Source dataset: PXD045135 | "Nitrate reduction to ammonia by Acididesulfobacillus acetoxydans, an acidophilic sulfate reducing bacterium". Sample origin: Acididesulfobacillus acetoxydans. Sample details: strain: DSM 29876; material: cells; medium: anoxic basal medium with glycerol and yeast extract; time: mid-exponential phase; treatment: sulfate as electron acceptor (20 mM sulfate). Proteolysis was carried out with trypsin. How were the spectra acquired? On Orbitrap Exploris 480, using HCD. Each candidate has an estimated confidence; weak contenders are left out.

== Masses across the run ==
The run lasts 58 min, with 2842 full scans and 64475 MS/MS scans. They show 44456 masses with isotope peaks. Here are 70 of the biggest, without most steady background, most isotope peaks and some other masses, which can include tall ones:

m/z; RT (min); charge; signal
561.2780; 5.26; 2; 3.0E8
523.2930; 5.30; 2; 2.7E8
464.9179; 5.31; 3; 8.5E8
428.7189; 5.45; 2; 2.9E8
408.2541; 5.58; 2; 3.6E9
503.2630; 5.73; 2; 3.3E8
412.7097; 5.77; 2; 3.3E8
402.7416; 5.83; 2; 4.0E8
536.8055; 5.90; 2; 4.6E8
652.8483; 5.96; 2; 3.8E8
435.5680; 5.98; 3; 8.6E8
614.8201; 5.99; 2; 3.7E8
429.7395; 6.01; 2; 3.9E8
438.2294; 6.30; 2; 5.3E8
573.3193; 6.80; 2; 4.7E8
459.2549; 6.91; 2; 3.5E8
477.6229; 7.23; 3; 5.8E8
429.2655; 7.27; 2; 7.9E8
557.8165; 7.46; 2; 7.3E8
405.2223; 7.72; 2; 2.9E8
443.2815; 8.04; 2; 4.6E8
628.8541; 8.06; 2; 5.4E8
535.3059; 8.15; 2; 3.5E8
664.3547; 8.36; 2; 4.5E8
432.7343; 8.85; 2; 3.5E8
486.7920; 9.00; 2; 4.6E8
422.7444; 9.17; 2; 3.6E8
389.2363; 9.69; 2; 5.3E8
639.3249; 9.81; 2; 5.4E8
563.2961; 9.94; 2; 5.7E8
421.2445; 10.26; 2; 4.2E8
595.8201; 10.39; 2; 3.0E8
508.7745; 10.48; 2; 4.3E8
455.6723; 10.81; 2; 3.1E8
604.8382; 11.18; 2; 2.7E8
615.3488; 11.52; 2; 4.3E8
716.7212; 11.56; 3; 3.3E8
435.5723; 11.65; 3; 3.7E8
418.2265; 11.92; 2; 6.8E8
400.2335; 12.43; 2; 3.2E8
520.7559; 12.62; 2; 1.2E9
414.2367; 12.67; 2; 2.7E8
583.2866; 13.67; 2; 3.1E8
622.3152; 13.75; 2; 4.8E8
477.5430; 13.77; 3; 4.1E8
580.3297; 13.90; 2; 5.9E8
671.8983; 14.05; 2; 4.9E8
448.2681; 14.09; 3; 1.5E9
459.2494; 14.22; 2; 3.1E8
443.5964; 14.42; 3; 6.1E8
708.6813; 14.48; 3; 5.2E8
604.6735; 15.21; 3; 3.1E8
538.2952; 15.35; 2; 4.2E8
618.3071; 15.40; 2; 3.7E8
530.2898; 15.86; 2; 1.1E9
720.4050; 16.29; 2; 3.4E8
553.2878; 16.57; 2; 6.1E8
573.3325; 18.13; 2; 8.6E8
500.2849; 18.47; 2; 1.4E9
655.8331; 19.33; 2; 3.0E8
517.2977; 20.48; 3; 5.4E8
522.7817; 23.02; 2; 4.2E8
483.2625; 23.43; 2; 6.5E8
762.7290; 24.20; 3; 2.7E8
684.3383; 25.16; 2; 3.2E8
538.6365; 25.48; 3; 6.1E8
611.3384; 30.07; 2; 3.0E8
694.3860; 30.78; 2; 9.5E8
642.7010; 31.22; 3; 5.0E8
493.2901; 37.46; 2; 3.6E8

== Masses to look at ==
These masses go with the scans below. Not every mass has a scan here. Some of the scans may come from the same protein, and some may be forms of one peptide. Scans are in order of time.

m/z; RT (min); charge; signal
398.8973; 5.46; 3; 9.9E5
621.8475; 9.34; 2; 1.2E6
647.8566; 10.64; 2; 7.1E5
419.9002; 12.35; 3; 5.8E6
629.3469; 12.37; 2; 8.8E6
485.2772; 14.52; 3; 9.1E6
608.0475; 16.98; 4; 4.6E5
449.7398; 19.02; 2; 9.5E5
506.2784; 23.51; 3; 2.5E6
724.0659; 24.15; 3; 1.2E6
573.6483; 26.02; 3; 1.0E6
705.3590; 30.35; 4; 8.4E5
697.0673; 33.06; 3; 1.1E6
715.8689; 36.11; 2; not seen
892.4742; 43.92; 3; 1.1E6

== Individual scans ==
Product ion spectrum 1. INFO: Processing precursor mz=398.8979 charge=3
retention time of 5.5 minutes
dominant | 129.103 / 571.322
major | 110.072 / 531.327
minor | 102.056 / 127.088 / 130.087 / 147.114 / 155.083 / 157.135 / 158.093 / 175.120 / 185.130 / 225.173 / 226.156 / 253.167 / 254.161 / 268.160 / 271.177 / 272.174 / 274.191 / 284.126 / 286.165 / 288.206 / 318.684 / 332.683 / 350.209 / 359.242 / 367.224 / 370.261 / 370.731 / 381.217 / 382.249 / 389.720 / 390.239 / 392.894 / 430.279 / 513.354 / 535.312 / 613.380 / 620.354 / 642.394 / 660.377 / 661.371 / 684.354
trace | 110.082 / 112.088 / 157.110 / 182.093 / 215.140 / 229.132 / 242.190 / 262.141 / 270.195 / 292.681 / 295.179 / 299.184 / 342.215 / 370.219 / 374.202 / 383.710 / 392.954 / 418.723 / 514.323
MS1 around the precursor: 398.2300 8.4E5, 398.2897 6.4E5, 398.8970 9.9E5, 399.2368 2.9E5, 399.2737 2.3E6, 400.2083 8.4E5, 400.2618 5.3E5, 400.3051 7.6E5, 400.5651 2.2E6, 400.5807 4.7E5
Assignments: {"175.120": "y1 +R", "359.242": "y3 +LA", "430.279": "y4 +A", "531.327": "y5 +T", "660.377": "y6 +E", "299.184": "b3 +RAA", "535.312": "b5 +VH", "268.160": "b5++", "332.683": "b6++ +E", "418.723": "b8++ +TA", "157.110": "y1-H2O", "158.093": "y1-NH3", "229.132": "y2-NH3", "342.215": "y3-NH3", "374.202": "b7-H2O++", "392.894": "prec-H2O+++", "102.056": "Imm-E", "110.072": "Imm-H", "112.088": "Imm-R-NH3"}
Assignment: RAAVHETALAR, probability 0.99

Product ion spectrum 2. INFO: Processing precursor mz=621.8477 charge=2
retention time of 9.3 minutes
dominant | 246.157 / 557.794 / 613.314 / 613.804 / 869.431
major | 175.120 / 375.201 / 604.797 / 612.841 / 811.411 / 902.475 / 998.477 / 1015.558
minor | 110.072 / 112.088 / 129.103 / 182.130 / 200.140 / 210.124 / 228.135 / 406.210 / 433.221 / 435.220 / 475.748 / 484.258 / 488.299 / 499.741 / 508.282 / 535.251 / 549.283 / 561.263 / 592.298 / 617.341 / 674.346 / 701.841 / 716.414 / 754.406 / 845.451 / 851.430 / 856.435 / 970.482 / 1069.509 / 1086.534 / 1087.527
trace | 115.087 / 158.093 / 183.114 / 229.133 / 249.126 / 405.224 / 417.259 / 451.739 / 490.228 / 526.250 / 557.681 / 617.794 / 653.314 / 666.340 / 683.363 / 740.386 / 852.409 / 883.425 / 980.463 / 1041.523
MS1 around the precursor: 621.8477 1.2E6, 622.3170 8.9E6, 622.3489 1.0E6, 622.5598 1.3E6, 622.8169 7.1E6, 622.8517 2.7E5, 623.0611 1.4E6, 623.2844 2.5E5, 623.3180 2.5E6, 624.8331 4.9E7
Assignments: {"175.120": "y1 +R", "417.259": "y4 +GGK", "488.299": "y5 +A", "617.341": "y6 +E", "716.414": "y7 +V", "845.451": "y8 +E", "902.475": "y9 +G", "451.739": "y9++", "1015.558": "y10 +I", "508.282": "y10++", "228.135": "b2 +QV", "158.093": "y1-NH3", "210.124": "b2-H2O", "200.140": "a2", "612.841": "prec-H2O++", "112.088": "Imm-R-NH3"}
Assignment: QVIGEVEAGGKR, probability 0.99
Probable co-eluting peptide: EFRHLADEAR [z=2] - y2 246.157, y3 375.201, b3 433.221, y4 490.228, y5 561.263, y6 674.346, b5 683.363, b6 754.406, y7 811.411, b7 869.431, b8 998.477, b9 1069.509

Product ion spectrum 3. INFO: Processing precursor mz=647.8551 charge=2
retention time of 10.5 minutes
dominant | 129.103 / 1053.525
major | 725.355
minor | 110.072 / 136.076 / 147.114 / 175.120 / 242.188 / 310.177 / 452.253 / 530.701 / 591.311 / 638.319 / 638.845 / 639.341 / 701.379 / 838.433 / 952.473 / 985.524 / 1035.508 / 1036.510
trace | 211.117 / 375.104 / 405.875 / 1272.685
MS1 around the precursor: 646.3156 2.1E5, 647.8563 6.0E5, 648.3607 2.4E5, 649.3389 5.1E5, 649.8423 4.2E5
Assignments: {"147.114": "y1 +K", "310.177": "y2 +Y", "452.253": "y4 +AA", "638.319": "y6 +GE", "725.355": "y7 +S", "838.433": "y8 +L", "952.473": "y9 +N", "1053.525": "y10 +T", "591.311": "y11++ +K", "242.188": "b2 +LK", "985.524": "b10", "129.103": "y1-H2O", "1035.508": "y10-H2O", "1036.510": "y10-NH3", "638.845": "prec-H2O++", "639.341": "prec-NH3++", "136.076": "Imm-Y"}
Assignment: LKTNLSGEAAYK, probability 0.99

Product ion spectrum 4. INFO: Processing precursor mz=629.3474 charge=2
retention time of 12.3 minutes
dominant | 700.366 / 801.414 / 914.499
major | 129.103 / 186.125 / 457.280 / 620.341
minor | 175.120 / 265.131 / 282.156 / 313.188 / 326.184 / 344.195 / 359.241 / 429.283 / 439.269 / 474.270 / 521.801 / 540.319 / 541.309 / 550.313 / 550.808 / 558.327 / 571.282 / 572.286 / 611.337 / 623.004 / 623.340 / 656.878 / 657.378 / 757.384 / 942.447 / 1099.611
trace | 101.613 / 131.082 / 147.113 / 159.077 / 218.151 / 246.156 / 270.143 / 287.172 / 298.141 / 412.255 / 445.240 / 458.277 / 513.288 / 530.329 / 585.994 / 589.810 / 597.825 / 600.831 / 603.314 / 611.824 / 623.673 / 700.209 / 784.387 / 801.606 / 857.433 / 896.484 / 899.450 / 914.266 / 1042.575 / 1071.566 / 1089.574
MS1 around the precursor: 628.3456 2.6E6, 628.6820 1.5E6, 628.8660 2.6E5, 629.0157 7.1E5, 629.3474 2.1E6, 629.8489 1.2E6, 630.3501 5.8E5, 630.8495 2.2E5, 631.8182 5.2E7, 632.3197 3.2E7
Assignments: {"175.120": "y1 +R", "246.156": "y2 +A", "359.241": "y3 +I", "474.270": "y4 +D", "603.314": "y5 +E", "700.366": "y6 +P", "801.414": "y7 +T", "914.499": "y8 +L", "521.801": "y9++ +K", "1099.611": "y10 +G", "550.313": "y10++", "600.831": "y11++ +T", "159.077": "b2 +GT", "344.195": "b4 +GK", "457.280": "b5 +L", "558.327": "b6 +T", "899.450": "b9 +PED", "784.387": "y7-NH3", "896.484": "y8-H2O", "513.288": "y9-NH3++", "541.309": "y10-H2O++", "326.184": "b4-H2O", "439.269": "b5-H2O", "540.319": "b6-H2O", "131.082": "a2", "429.283": "a5", "530.329": "a6", "620.341": "prec-H2O++", "186.125": "internal-GK", "287.172": "internal-TGK"}
Assignment: GTGKLTPEDIAR, probability 0.99

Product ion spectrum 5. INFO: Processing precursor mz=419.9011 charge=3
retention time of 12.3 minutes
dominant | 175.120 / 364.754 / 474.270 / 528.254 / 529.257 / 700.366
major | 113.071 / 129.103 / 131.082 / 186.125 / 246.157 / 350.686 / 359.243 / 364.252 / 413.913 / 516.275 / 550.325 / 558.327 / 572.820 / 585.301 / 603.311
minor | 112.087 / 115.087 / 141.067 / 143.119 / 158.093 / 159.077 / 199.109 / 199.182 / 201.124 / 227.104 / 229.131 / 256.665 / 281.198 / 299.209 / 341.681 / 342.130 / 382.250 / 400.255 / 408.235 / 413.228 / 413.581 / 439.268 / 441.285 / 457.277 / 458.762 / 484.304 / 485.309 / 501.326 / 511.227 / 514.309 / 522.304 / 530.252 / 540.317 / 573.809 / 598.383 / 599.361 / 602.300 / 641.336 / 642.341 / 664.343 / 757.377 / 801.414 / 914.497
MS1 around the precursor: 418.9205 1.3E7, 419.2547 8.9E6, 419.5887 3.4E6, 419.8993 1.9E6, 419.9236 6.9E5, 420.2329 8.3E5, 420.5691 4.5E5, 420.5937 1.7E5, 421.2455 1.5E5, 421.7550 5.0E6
Same neutral mass as scan 4, in a different charge state and at about the same time. The peaks in common include that scan's y1, y2, y3, y4, y5, y6, y7 and y8.
Assignments: {"175.120": "y1 +R", "246.157": "y2 +A", "359.243": "y3 +I", "474.270": "y4 +D", "603.311": "y5 +E", "700.366": "y6 +P", "350.686": "y6++", "801.414": "y7 +T", "914.497": "y8 +L", "159.077": "b2 +GT", "457.277": "b5 +GKL", "558.327": "b6 +T", "158.093": "y1-NH3", "229.131": "y2-NH3", "585.301": "y5-H2O", "341.681": "y6-H2O++", "141.067": "b2-H2O", "439.268": "b5-H2O", "540.317": "b6-H2O", "131.082": "a2", "186.125": "internal-GK", "199.109": "internal-TP", "227.104": "internal-PE", "299.209": "internal-GKL", "342.130": "internal-PED", "400.255": "internal-TGKL", "112.087": "Imm-R-NH3"}
Assignment: GTGKLTPEDIAR, probability 0.99
Probable co-eluting peptide: RANADLIGLRR [z=3] - b4 413.228, y4 501.326, b5 528.254, b6 641.336

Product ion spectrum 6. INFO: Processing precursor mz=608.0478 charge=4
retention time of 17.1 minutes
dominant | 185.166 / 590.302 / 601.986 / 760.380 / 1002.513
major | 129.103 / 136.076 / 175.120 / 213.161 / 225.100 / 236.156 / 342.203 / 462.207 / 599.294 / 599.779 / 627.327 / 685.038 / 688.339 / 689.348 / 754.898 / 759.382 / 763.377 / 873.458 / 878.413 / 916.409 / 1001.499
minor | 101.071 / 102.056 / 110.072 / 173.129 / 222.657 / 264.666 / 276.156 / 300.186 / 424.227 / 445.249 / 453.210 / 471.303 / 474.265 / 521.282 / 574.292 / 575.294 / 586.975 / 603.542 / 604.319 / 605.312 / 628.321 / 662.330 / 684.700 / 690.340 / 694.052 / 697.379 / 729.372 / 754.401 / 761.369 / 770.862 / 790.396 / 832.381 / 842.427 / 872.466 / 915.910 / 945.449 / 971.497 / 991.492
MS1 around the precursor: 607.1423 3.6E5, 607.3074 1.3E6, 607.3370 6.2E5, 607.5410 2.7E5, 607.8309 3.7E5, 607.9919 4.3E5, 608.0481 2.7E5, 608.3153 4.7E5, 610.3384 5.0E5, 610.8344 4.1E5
Assignments: {"175.120": "y1 +R", "471.303": "y4 +PAK", "236.156": "y4++", "264.666": "y5++ +G", "300.186": "y6++ +A", "872.466": "y9 +TGD", "1001.499": "y10 +E", "770.862": "y14++", "627.327": "b6", "790.396": "b7 +Y", "915.910": "b16++", "603.542": "prec-H2O++++", "102.056": "Imm-E", "110.072": "Imm-H", "136.076": "Imm-Y", "916.409": "b16++ M+1"}
Assignment: RLENGGYVESHWETGDAGPAKR, probability 0.90
Probable co-eluting peptide: VLELANEAAQR [z=2] - b2 213.161, b3 342.203, y5 574.292, y6 688.339, y7 759.382

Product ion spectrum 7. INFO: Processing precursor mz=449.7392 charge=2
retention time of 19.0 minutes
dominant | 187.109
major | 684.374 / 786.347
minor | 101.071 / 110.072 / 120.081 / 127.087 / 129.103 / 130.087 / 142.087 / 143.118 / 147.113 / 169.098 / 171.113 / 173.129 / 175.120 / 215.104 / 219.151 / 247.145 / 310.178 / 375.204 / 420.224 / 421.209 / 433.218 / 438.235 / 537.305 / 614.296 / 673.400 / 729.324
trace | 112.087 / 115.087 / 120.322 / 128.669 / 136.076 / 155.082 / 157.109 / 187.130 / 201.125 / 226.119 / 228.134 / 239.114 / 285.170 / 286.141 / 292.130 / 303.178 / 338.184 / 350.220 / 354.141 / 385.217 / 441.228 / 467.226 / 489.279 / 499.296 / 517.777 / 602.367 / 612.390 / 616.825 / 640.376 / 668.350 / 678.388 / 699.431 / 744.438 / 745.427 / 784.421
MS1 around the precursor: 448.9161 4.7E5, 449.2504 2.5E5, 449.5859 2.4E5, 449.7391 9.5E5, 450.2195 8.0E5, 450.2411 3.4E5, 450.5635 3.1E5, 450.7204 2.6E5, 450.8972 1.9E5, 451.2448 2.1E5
Assignments: {"147.113": "y1 +K", "310.178": "y2 +Y", "438.235": "y3 +Q", "537.305": "y4 +V", "684.374": "y5 +F", "215.104": "b2 +DV", "129.103": "y1-H2O", "130.087": "y1-NH3", "420.224": "y3-H2O", "421.209": "y3-NH3", "187.109": "a2", "441.228": "prec-NH3++", "219.151": "internal-VF-CO", "228.134": "internal-VQ", "247.145": "internal-VF", "292.130": "internal-QY", "375.204": "internal-FVQ", "101.071": "Imm-Q", "120.081": "Imm-F", "136.076": "Imm-Y"}
Assignment: DVFVQYK, probability 0.99
Probable co-eluting peptide: LGDFEYR [z=2] - b2 171.113, y1 175.120, b3 286.141, y2 338.184, y3 467.226, y4 614.296, y5 729.324, y6 786.347

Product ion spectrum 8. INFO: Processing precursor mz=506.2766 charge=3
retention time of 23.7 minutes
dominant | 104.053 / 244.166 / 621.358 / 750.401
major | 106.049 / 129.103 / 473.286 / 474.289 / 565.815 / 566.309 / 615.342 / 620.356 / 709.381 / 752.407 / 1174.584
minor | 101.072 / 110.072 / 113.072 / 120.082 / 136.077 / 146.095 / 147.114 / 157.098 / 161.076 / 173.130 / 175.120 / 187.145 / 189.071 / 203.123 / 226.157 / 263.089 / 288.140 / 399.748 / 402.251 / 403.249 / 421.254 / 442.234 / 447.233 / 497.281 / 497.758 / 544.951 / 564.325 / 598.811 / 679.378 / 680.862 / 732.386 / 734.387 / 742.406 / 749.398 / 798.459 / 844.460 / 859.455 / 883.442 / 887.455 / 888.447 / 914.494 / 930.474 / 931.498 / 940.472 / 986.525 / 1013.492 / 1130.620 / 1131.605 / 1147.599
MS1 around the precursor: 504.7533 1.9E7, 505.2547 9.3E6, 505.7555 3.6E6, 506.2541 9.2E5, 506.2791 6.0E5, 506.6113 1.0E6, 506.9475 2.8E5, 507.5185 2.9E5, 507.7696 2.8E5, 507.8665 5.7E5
Assignments: {"147.114": "y1 +K", "244.166": "y2 +P", "1130.620": "y9", "565.815": "y9++", "615.342": "y10++ +V", "680.862": "y11++ +M", "709.381": "y12++ +G", "157.098": "b2 +VG", "288.140": "b3 +M", "226.157": "y2-H2O", "129.103": "a2", "101.072": "Imm-Q", "104.053": "Imm-M", "120.082": "Imm-F"}
Assignment: VGMVFQRPNPFPK, probability 0.99
Probable co-eluting peptide: AGMEFANRL [z=2] - y3 402.251, y4 473.286, y5 620.356, y6 749.398

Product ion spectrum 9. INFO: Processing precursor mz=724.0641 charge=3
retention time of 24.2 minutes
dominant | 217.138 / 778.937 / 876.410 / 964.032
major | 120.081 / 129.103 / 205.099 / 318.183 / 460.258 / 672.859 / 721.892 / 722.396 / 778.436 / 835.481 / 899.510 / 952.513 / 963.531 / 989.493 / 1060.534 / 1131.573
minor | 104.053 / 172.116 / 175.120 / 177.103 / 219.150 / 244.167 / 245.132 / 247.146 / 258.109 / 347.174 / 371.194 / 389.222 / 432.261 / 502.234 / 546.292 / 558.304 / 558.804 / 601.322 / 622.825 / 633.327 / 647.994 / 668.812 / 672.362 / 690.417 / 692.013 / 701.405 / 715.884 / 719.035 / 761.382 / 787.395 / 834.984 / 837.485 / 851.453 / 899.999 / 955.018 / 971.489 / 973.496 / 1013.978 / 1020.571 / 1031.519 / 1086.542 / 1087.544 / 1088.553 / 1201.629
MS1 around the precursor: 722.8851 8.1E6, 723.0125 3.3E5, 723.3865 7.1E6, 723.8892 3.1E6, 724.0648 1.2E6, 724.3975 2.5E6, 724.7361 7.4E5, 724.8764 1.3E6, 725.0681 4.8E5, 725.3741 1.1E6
Assignments: {"175.120": "y1 +R", "701.405": "y6", "558.304": "y10++", "622.825": "y11++ +E", "672.362": "y12++ +V", "721.892": "y13++ +V", "778.436": "y14++ +I", "834.984": "y15++ +L", "963.531": "y17++ +EQ", "245.132": "b2 +MI", "502.234": "b4 +EQ", "955.018": "y17-NH3++", "217.138": "a2", "371.194": "internal-IEQ", "104.053": "Imm-M", "558.804": "y10++ M+1", "672.859": "y12++ M+1", "722.396": "y13++ M+1", "778.937": "y14++ M+1"}
Assignment: MIEQLIVVEGKNDAEAVRR, probability 0.98

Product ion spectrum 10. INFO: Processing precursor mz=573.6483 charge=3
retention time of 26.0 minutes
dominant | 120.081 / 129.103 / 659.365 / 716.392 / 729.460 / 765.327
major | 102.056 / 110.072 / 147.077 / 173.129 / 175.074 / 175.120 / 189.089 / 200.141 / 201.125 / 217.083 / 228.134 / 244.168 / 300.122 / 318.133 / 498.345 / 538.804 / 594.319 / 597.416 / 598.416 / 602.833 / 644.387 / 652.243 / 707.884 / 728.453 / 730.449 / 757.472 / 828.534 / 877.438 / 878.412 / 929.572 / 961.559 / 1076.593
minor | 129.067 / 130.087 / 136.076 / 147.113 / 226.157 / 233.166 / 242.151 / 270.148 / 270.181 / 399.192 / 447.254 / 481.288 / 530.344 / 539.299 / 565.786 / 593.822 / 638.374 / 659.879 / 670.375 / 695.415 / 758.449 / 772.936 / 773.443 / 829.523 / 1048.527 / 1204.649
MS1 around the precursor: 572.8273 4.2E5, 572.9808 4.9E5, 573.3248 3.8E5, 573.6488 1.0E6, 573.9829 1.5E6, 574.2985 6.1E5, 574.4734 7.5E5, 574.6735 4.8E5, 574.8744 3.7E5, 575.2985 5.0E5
Assignments: {"147.113": "y1 +K", "530.344": "y4 +QVR", "644.387": "y5 +N", "757.472": "y6 +L", "961.559": "y8 +GF", "481.288": "y8++", "1076.593": "y9 +D", "538.804": "y9++", "1204.649": "y10 +Q", "602.833": "y10++", "659.365": "y11++ +L", "716.392": "y12++ +N", "772.936": "y13++ +I", "175.074": "b2 +SS", "129.103": "y1-H2O", "130.087": "y1-NH3", "593.822": "y10-H2O++", "594.319": "y10-NH3++", "707.884": "y12-NH3++", "270.148": "b3-H2O", "147.077": "a2", "120.081": "Imm-F", "773.443": "y13++ M+1"}
Assignment: SSINLQDGFLNQVRK, probability 0.99
Probable co-eluting peptide: SETVMVPIIR [z=2] - y1 175.120, b2 217.083, b3 318.133, y4 498.345, y5 597.416, y6 728.453

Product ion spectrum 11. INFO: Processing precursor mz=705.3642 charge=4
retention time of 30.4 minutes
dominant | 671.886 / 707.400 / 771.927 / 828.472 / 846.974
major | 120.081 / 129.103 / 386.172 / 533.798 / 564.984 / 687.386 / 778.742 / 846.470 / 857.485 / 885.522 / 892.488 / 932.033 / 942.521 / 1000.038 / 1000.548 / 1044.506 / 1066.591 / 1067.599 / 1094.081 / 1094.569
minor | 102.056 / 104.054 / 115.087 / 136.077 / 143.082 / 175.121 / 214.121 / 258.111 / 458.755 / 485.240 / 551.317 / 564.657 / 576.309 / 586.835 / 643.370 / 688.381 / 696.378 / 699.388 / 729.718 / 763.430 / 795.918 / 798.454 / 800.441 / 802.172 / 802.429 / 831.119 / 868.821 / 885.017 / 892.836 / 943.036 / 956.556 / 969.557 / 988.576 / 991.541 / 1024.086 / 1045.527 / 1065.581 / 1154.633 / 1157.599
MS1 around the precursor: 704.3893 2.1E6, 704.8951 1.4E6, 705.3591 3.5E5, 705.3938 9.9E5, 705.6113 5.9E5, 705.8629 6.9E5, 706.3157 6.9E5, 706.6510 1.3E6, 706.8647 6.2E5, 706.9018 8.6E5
Assignments: {"175.121": "y1 +R", "458.755": "y8++", "551.317": "y10++ +GK", "586.835": "y11++ +A", "643.370": "y12++ +L", "671.886": "y13++ +G", "707.400": "y14++ +A", "771.927": "y15++ +E", "828.472": "y16++ +I", "885.017": "y17++ +L", "942.521": "y18++ +D", "1000.038": "y19++ +D", "1094.081": "y21++ +GM", "729.718": "y21+++", "778.742": "y22+++ +F", "258.111": "b3 +AGE", "386.172": "b4 +Q", "485.240": "b5 +V", "802.429": "y7-NH3", "1154.633": "y11-H2O", "991.541": "y19-NH3++", "102.056": "Imm-E", "104.054": "Imm-M", "120.081": "Imm-F", "885.522": "y17++ M+1", "1000.548": "y19++ M+1"}
Assignment: AGEQVFGMDDLIEAGLAGKPSSADKRR, probability 0.99

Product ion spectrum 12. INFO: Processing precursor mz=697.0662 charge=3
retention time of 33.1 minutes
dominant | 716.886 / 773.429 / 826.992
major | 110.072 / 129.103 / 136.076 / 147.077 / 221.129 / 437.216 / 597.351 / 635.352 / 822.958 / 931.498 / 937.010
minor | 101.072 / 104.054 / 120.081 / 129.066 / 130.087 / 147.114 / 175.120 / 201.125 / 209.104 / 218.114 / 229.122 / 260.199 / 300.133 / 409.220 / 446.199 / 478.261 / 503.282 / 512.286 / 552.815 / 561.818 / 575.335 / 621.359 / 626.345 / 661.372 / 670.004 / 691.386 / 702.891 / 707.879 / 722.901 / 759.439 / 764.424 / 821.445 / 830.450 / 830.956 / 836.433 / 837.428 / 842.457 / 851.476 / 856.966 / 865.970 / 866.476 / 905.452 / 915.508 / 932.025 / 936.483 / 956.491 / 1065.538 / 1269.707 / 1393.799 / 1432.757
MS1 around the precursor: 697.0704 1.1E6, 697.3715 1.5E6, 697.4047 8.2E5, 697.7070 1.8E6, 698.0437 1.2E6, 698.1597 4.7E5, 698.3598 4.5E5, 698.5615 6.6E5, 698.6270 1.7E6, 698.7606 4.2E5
Assignments: {"147.114": "y1 +K", "260.199": "y2 +L", "826.992": "y16++", "597.351": "y17+++ +H", "229.122": "b2 +DI", "437.216": "b4 +AH", "722.901": "b14++", "830.450": "b16++ +QS", "865.970": "b17++ +A", "915.508": "b18++ +V", "129.103": "y1-H2O", "130.087": "y1-NH3", "821.445": "b16-H2O++", "856.966": "b17-H2O++", "201.125": "a2", "409.220": "a4", "691.386": "prec-NH3+++", "101.072": "Imm-Q", "110.072": "Imm-H", "830.956": "b16++ M+1", "866.476": "b17++ M+1"}
Assignment: DIAHPISAAAREVIQSAVLK, probability 0.90

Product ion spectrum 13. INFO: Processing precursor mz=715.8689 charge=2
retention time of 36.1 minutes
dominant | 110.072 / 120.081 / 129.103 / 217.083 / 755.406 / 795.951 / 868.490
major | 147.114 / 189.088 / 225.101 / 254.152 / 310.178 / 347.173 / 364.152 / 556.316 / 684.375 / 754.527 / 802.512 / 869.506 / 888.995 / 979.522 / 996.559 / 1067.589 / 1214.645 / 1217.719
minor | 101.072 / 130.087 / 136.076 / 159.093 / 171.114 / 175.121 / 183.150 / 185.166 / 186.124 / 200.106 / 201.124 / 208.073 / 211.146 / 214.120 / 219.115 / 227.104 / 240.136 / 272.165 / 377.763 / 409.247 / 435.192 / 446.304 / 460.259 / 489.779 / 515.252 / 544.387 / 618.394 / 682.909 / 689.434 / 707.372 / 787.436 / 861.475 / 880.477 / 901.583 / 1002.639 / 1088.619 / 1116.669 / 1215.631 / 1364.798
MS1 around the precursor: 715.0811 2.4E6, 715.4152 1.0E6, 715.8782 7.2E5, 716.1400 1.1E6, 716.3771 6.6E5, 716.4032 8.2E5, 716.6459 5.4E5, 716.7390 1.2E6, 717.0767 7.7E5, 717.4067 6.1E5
Assignments: {"147.114": "y1 +K", "310.178": "y2 +Y", "409.247": "y3 +V", "556.316": "y4 +F", "684.375": "y5 +Q", "755.406": "y6 +A", "868.490": "y7 +L", "996.559": "y8 +Q", "1067.589": "y9 +A", "217.083": "b2 +SE", "364.152": "b3 +F", "435.192": "b4 +A", "129.103": "y1-H2O", "130.087": "y1-NH3", "979.522": "y8-NH3", "189.088": "a2", "200.106": "internal-AQ", "219.115": "internal-FA", "347.173": "internal-FAQ", "460.259": "internal-FAQL", "101.072": "Imm-Q", "120.081": "Imm-F", "136.076": "Imm-Y"}
Assignment: SEFAQLAQFVYK, probability 0.90
Probable co-eluting peptide: LGTVWPEFTNTVLATKLTR [z=3] - b2 171.114, y1 175.121, y5 618.394, y6 689.434, y8 901.583, y9 1002.639, y12 1364.798

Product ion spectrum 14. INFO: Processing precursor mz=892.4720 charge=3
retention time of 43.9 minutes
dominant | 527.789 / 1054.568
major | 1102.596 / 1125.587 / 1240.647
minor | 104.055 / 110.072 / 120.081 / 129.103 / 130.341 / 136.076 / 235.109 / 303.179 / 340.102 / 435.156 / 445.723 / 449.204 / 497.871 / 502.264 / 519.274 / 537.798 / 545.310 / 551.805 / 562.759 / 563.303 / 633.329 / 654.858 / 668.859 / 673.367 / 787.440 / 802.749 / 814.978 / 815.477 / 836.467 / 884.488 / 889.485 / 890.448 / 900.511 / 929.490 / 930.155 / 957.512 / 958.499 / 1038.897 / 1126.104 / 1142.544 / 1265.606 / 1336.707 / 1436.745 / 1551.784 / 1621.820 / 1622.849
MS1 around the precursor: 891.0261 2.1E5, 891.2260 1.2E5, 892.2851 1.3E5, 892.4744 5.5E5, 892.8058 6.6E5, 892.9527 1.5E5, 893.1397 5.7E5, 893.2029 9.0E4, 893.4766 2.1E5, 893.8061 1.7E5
Assignments: {"303.179": "y2 +QR", "545.310": "y4 +EI", "673.367": "y5 +Q", "900.511": "y7 +NL", "957.512": "y8 +G", "1054.568": "y9 +P", "527.789": "y9++", "1125.587": "y10 +A", "563.303": "y10++", "1240.647": "y11 +D", "435.156": "b4", "890.448": "b8", "445.723": "b8++", "502.264": "b9++ +I", "1102.596": "b10 +V", "551.805": "b10++", "633.329": "b11++ +Y", "1336.707": "b12 +A", "668.859": "b12++", "1621.820": "b15 +VDA", "519.274": "y9-NH3++", "884.488": "y16-H2O++", "235.109": "internal-YA", "449.204": "internal-YAVD", "120.081": "Imm-F", "136.076": "Imm-Y"}
Assignment: FGDDVISRIVYAVDAPGNLQEIQR, probability 0.99

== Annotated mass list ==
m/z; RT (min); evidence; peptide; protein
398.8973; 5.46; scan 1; RAAVHETALAR; rnmV
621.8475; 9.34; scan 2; QVIGEVEAGGKR; rnmV
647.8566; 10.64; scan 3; LKTNLSGEAAYK; Fic/DOC family (A0A8S0WVB5)
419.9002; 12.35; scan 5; GTGKLTPEDIAR; 2Fe-2S ferredoxin-type iron-sulfur binding domain protein (A0A8S0WPD4)
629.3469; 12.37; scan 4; GTGKLTPEDIAR; 2Fe-2S ferredoxin-type iron-sulfur binding domain protein (A0A8S0WPD4)
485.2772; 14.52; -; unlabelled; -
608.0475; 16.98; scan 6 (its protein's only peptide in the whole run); RLENGGYVESHWETGDAGPAKR; Transcriptional regulator PadR-like family (A0A8S0X3V0) (rests on one peptide)
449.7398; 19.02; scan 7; DVFVQYK; CobQ/CobB/MinD/ParA nucleotide binding domain protein (A0A8S0X144)
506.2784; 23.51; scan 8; VGMVFQRPNPFPK; Phosphate import ATP-binding protein PstB (A0A8S0W3K6)
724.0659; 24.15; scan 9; MIEQLIVVEGKNDAEAVRR; rnmV
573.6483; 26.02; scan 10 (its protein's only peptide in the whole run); SSINLQDGFLNQVRK; hfq (rests on one peptide)
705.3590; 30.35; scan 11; AGEQVFGMDDLIEAGLAGKPSSADKRR; rnmV
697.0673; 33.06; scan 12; DIAHPISAAAREVIQSAVLK; spoVG
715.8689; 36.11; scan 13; SEFAQLAQFVYK; Cobalamin (Vitamin B12)-binding domain protein (A0A8S0Y0S6)
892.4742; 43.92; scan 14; FGDDVISRIVYAVDAPGNLQEIQR; 2Fe-2S ferredoxin-type iron-sulfur binding domain protein (A0A8S0WPD4)

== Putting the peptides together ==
- Scans 1, 2, 9 and 11: 4 peptides of Ribonuclease M5 (rnmV, A0A8S0XUZ1). These scans cover residues 1-19, 117-143 and 175-196 of its 211 residues.
- Scans 4, 5 and 14: 2 peptides of 2Fe-2S ferredoxin-type iron-sulfur binding domain protein (DEACI_1302, A0A8S0WPD4). These scans cover residues 60-71 and 247-270 of its 638 residues.